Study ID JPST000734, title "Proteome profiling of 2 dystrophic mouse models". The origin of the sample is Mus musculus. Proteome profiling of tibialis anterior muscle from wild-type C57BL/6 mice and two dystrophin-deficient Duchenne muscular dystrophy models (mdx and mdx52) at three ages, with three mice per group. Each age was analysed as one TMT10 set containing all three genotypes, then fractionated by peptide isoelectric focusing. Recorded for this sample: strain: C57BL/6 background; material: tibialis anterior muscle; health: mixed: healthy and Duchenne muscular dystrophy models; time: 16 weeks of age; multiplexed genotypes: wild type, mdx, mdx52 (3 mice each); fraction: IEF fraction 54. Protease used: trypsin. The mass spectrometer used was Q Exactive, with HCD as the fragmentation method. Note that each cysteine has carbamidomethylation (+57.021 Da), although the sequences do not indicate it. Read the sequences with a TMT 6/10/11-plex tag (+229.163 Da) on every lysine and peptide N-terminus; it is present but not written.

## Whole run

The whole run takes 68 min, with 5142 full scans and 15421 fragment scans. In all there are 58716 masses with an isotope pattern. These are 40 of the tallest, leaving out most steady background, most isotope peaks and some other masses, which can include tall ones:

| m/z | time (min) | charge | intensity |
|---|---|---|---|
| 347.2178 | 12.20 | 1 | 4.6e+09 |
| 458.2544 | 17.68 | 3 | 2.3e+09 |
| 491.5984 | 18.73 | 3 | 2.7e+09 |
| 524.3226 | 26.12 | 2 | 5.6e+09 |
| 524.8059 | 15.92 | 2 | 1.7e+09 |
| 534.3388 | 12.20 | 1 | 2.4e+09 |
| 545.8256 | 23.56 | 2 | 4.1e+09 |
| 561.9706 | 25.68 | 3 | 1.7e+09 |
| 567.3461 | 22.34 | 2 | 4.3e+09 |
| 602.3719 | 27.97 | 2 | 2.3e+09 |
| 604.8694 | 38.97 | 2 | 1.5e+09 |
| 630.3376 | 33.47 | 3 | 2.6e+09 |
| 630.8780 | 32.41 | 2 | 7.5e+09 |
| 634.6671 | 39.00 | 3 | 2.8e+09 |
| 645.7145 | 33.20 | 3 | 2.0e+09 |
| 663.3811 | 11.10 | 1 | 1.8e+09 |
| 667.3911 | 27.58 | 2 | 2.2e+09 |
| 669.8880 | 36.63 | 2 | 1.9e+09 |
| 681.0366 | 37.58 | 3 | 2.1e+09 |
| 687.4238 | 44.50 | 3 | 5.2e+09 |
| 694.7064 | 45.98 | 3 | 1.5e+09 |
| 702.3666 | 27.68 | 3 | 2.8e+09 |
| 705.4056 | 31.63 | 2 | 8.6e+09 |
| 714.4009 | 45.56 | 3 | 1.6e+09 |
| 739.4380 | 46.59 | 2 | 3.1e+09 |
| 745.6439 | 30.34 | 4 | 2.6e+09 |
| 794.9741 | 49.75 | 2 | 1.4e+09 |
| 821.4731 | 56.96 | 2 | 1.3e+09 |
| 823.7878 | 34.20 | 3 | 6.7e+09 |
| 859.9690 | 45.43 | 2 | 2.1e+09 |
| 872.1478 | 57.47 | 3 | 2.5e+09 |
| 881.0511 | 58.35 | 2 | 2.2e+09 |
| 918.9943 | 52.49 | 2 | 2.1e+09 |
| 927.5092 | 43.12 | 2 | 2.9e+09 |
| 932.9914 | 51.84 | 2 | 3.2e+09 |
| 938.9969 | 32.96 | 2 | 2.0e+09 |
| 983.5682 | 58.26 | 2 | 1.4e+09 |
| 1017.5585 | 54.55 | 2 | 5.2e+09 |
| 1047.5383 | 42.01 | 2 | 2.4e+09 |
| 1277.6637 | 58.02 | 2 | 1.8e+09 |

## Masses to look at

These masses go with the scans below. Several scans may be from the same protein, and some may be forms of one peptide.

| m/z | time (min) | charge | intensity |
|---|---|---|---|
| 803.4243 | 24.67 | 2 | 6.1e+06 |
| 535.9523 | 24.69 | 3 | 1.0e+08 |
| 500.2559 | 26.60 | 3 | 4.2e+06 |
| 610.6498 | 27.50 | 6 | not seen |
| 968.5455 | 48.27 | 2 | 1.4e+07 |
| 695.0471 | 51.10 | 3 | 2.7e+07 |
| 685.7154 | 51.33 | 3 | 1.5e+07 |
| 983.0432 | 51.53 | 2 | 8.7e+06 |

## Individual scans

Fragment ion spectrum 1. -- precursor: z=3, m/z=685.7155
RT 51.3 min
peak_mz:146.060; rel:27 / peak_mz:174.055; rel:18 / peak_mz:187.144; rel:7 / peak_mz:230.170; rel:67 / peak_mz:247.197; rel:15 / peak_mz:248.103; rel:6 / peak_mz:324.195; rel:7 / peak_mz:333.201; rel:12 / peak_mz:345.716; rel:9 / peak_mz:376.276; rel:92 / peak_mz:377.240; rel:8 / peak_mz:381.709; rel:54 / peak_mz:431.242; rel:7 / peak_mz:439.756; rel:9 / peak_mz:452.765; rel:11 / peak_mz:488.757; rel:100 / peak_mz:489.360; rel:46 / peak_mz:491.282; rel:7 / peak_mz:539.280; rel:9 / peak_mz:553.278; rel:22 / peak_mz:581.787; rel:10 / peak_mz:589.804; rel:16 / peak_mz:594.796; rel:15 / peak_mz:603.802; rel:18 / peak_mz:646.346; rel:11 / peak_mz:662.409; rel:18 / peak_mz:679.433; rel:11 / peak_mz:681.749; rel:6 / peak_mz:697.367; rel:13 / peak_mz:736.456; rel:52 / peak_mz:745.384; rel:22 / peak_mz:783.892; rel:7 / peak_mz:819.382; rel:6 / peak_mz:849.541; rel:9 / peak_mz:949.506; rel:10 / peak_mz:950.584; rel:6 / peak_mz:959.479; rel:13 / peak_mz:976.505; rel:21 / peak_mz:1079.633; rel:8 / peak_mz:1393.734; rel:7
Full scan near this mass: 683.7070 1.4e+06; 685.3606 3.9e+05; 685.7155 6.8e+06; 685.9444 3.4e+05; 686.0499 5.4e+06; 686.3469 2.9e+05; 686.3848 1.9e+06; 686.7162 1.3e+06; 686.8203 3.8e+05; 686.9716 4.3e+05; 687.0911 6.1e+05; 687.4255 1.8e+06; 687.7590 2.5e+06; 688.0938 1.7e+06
Explained peaks: 376.276 y1 +K, 489.360 y2 +I, 679.433 y3 +W[Trp->Kynurenin], 736.456 y4 +G, 849.541 y5 +I, 950.584 y6 +T, 1079.633 y7 +E, 377.240 b1 +F, 491.282 b2 +N, 324.195 b3++ +R, 381.709 b4++ +D, 431.242 b5++ +V, 976.505 b6 +D, 488.757 b6++, 553.278 b7++ +E, 603.802 b8++ +T, 783.892 b11++ +IGW[Trp->Kynurenin], 662.409 y3-NH3, 745.384 b4-NH3, 959.479 b6-NH3, 594.796 b8-H2O++, 248.103 internal GW[Trp->Kynurenin], 230.170 cleaved tag
Peptide call: FNRDVDETIGW[Trp->Kynurenin]IK
How sure: 90%

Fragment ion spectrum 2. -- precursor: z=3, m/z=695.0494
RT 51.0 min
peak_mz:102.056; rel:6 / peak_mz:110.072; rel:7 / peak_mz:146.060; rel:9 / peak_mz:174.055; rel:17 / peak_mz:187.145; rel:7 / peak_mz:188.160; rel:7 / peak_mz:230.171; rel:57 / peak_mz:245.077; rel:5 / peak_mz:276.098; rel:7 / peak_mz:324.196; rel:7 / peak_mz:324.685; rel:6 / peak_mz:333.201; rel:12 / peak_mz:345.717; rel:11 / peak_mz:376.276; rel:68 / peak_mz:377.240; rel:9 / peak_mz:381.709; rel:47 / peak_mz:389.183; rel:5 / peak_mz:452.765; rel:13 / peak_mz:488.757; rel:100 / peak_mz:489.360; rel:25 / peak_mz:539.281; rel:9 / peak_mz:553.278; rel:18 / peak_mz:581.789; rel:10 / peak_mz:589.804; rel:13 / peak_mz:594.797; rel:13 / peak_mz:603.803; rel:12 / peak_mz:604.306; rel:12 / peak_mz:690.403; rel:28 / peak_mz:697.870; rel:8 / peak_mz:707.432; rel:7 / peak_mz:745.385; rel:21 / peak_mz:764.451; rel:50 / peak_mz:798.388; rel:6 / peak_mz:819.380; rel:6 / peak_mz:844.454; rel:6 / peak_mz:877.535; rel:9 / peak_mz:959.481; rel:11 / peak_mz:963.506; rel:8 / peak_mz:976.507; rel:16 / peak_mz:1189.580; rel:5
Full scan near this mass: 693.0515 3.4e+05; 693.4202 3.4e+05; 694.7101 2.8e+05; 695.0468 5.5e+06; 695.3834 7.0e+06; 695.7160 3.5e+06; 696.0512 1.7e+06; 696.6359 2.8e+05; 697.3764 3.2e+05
Against scan 1, this peptide measures about 28.00 Da heavier. The peaks in common include scan 1's b3++, b4++, b6, b6++, b7++, b8++, y1 and y2. Shifted by that mass: scan 1's y3 to 707.432, y4 to 764.451, y5 to 877.535.
Explained peaks: 376.276 y1 +K, 489.360 y2 +I, 707.432 y3 +W[Dioxidation], 764.451 y4 +G, 877.535 y5 +I, 377.240 b1 +F, 324.196 b3++ +NR, 381.709 b4++ +D, 976.507 b6 +VD, 488.757 b6++, 553.278 b7++ +E, 603.803 b8++ +T, 690.403 y3-NH3, 745.385 b4-NH3, 844.454 b5-NH3, 959.481 b6-NH3, 1189.580 b8-NH3, 594.797 b8-H2O++, 245.077 internal DE, 276.098 internal GW[Dioxidation], 389.183 internal IGW[Dioxidation], 102.056 imm. E, 230.171 cleaved tag, 604.306 b8++ M+1
Peptide call: FNRDVDETIGW[Dioxidation]IK
How sure: 90%

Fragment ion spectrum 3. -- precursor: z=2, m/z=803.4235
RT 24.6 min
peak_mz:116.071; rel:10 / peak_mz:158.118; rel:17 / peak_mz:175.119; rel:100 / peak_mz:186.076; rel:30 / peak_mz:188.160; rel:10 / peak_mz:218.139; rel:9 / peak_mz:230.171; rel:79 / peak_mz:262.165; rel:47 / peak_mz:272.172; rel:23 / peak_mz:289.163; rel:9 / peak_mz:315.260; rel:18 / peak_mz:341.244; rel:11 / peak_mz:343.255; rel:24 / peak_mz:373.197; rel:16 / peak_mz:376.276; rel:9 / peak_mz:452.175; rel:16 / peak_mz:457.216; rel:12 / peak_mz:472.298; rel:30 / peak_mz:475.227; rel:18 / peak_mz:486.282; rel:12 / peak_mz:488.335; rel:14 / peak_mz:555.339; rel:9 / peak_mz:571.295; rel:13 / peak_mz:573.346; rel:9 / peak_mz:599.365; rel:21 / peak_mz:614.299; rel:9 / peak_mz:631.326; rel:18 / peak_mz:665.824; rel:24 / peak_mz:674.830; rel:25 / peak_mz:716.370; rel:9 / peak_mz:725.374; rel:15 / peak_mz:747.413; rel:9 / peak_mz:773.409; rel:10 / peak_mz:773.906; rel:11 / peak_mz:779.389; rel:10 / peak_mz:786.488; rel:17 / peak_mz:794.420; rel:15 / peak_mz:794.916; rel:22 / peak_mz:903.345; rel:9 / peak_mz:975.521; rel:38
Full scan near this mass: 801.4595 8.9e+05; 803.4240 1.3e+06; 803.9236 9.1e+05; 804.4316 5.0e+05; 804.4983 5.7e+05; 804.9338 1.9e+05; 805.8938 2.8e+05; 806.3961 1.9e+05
Explained peaks: 175.119 y1 +R, 631.326 y5, 343.255 b1 +I, 472.298 b2 +E, 573.346 b3 +T, 747.413 b5 +SS, 975.521 b7 +LD, 716.370 b11++, 614.299 y5-NH3, 555.339 b3-H2O, 315.260 a1, 794.420 p-H2O++, 794.916 p-NH3++, 457.216 internal GENR, 230.171 cleaved tag
Peptide call: IETSSLDGENRR
How sure: 99%

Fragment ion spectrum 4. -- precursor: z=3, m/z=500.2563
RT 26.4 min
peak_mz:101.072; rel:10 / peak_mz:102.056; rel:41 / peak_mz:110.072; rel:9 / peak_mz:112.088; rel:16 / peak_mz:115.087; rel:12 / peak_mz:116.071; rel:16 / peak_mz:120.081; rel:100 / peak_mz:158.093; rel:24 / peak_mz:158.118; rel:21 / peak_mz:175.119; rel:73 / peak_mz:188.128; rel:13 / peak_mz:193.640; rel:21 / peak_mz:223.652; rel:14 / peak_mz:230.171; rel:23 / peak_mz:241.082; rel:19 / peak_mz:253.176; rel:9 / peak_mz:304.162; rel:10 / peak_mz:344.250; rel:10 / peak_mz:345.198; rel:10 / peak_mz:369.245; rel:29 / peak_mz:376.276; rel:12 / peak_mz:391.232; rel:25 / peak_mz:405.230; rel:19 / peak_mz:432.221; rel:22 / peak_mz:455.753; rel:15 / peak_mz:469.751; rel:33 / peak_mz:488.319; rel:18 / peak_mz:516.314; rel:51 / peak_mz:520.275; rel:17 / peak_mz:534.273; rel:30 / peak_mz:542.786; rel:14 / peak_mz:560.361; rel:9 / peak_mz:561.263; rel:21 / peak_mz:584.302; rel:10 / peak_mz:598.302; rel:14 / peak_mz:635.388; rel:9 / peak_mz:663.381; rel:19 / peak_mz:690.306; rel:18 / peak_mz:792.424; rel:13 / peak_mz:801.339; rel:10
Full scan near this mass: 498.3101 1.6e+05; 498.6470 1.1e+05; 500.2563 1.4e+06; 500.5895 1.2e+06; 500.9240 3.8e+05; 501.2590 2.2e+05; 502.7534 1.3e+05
Explained peaks: 175.119 y1 +R, 304.162 y2 +E, 432.221 y3 +Q, 561.263 y4 +E, 690.306 y5 +E, 193.640 b1++ +R, 405.230 b4++ +FFE, 469.751 b5++ +E, 534.273 b6++ +E, 598.302 b7++ +Q, 158.093 y1-NH3, 801.339 y6-H2O, 516.314 b2-NH3, 663.381 b3-NH3, 792.424 b4-NH3, 101.072 imm. Q, 102.056 imm. E, 112.088 imm. R-NH3, 120.081 imm. F, 230.171 cleaved tag
Peptide call: RFFEEEQER
How sure: 99%

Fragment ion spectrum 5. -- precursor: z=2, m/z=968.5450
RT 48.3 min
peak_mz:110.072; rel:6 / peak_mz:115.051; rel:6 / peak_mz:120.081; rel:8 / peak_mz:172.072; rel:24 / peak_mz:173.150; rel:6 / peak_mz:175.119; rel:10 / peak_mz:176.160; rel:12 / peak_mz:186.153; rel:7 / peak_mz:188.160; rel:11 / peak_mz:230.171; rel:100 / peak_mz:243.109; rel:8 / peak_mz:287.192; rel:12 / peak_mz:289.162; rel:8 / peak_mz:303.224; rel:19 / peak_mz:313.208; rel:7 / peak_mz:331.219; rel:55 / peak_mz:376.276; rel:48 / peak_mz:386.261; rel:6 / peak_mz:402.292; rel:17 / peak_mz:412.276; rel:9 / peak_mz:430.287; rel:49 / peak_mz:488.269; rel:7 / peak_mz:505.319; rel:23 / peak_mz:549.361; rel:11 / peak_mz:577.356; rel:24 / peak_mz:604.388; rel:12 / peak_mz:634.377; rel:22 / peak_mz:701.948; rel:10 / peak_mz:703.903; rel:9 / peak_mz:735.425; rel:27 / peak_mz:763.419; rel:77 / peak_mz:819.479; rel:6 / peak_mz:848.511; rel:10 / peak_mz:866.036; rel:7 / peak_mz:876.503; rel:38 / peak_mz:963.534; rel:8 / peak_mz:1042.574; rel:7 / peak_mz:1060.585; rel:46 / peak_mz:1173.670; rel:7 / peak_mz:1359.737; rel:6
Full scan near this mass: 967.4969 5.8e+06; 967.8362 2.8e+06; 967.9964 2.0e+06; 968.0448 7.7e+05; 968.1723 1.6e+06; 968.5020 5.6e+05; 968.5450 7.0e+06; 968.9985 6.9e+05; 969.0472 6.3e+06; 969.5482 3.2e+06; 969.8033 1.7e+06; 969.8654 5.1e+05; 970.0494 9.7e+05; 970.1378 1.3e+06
Explained peaks: 376.276 y1 +K, 505.319 y2 +E, 604.388 y3 +V, 819.479 y6 +GGT, 963.534 y8 +SG, 1173.670 y10 +LP, 1359.737 y12 +GE, 331.219 b1 +T, 430.287 b2 +V, 577.356 b3 +F, 634.377 b4 +G, 763.419 b5 +E, 876.503 b6 +L, 1060.585 b8 +PS, 412.276 b2-H2O, 1042.574 b8-H2O, 303.224 a1, 402.292 a2, 549.361 a3, 735.425 a5, 848.511 a6, 115.051 internal GG, 172.072 internal GGG, 120.081 imm. F, 230.171 cleaved tag
Peptide call: TVFGELPSGGGTVEK
How sure: 99%

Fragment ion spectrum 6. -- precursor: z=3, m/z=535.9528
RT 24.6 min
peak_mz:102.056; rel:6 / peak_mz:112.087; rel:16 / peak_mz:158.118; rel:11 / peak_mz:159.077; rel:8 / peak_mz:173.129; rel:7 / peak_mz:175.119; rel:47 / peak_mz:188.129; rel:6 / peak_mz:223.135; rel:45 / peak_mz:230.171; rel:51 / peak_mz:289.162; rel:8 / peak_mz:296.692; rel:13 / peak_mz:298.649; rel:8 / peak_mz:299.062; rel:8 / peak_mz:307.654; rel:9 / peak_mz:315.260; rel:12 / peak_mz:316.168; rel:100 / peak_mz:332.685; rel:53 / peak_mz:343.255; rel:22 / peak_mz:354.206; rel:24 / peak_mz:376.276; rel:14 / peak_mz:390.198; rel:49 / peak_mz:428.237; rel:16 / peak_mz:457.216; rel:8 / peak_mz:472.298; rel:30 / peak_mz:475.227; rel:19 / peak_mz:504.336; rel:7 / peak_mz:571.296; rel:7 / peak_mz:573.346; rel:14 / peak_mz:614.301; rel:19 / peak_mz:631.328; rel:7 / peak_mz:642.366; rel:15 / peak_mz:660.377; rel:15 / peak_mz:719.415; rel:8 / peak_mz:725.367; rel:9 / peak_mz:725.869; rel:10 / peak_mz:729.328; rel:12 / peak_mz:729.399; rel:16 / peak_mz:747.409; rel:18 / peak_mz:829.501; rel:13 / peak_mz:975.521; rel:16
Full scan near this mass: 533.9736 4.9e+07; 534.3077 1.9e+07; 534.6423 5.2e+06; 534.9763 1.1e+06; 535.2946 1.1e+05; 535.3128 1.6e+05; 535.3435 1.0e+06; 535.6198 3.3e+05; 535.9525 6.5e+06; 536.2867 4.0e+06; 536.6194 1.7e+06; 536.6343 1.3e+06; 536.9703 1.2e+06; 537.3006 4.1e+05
Same neutral mass as scan 3, in a different charge state and at about the same time. The peaks in common include that scan's b1, b2, b3, b5, b7, y1 and y5.
Explained peaks: 175.119 y1 +R, 223.135 y3++ +NR, 631.328 y5 +GE, 316.168 y5++, 343.255 b1 +I, 472.298 b2 +E, 573.346 b3 +T, 660.377 b4 +S, 747.409 b5 +S, 975.521 b7 +LD, 428.237 y3-NH3, 614.301 y5-NH3, 307.654 y5-NH3++, 729.328 y6-NH3, 642.366 b4-H2O, 729.399 b5-H2O, 315.260 a1, 719.415 a5, 457.216 internal GENR, 102.056 imm. E, 112.087 imm. R-NH3, 230.171 cleaved tag
Peptide call: IETSSLDGENRR
How sure: 99%

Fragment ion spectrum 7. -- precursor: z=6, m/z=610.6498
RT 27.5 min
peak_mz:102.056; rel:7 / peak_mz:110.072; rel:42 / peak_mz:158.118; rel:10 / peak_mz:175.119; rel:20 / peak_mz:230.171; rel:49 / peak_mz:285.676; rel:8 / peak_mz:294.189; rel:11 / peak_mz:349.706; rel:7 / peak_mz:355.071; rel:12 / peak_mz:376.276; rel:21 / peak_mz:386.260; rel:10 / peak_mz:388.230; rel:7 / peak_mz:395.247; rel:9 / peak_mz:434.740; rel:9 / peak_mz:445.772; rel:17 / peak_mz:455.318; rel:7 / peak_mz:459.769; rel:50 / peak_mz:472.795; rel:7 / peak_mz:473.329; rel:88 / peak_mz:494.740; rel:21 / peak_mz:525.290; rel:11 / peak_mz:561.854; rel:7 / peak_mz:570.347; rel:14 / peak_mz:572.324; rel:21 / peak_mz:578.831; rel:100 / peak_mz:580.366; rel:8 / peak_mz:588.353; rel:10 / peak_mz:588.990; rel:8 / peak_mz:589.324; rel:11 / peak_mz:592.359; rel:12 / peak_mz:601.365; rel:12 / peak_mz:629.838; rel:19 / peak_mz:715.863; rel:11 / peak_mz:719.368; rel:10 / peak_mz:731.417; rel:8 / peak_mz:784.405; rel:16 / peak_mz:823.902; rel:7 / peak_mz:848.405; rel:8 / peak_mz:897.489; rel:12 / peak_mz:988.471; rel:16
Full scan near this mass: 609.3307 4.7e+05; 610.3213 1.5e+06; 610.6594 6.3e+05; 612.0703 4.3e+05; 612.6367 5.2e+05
Explained peaks: 175.119 y1 +R, 388.230 y3 +VN, 525.290 y4 +H, 719.368 y6 +GH, 988.471 y9 +PGD, 494.740 y9++, 395.247 b3++ +DSK, 459.769 b4++ +E, 572.324 b6++ +PQ, 629.838 b7++ +N[Deamidated], 715.863 b9++ +GD, 823.902 b11++ +SE, 570.347 internal PKD, 102.056 imm. E, 110.072 imm. H, 230.171 cleaved tag
Peptide call: DSKEPQN[Deamidated]GDSELPKDQLTPGDGHHVNR
How sure: 90%

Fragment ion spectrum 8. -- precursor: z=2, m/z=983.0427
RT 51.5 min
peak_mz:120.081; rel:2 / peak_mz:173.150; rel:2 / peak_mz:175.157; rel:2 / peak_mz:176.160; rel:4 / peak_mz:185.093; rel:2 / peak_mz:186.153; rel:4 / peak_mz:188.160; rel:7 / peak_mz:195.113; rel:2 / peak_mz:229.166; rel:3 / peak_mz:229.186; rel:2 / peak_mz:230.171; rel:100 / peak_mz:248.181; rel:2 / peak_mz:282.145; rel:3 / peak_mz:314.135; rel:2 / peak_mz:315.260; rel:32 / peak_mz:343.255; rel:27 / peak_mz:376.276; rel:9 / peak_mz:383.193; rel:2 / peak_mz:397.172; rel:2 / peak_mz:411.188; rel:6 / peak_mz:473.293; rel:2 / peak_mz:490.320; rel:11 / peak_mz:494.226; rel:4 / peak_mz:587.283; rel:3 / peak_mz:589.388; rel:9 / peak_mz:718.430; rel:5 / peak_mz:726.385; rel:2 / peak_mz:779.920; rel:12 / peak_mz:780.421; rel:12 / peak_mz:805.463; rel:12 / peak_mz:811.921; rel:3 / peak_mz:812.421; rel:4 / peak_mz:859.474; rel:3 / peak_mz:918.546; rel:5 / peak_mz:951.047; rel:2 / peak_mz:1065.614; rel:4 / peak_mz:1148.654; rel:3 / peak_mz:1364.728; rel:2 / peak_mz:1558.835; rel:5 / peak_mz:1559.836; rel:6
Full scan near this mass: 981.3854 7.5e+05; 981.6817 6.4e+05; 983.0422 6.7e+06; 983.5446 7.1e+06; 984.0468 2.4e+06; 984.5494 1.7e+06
Explained peaks: 376.276 y1 +K, 490.320 y2 +N, 589.388 y3 +V, 718.430 y4 +E, 805.463 y5 +S, 918.546 y6 +L, 1065.614 y7 +F, 811.921 y12++, 343.255 b1 +I, 473.293 y2-NH3, 1148.654 y8-CH4SO, 1364.728 y10-CH4SO, 1558.835 y12-CH4SO, 779.920 y12-CH4SO++, 315.260 a1, 951.047 p-CH4SO++, 282.145 internal PPS, 314.135 internal PSE, 411.188 internal PPSE, 120.081 imm. F, 230.171 cleaved tag, 780.421 y12-CH4SO++ M+1, 812.421 y12++ M+1, 1559.836 y12-CH4SO M+1
Peptide call: IPPSEM[Oxidation]FLSEVNK
How sure: 99%

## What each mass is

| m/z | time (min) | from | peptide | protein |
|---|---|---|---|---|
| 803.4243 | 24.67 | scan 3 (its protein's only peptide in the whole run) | IETSSLDGENRR | Nid2 (rests on one peptide) |
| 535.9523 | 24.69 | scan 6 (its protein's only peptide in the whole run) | IETSSLDGENRR | Nid2 (rests on one peptide) |
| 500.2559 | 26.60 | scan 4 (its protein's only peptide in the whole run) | RFFEEEQER | Trak1 (rests on one peptide) |
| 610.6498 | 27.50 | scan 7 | DSKEPQN[Deamidated]GDSELPKDQLTPGDGHHVNR | Hspa13 |
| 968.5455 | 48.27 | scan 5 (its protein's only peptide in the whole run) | TVFGELPSGGGTVEK | Galm (rests on one peptide) |
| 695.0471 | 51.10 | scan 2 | FNRDVDETIGW[Dioxidation]IK | Sptan1 |
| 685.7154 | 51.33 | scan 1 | FNRDVDETIGW[Trp->Kynurenin]IK | Sptan1 |
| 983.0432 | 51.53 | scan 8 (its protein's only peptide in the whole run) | IPPSEM[Oxidation]FLSEVNK | Cars1 (rests on one peptide) |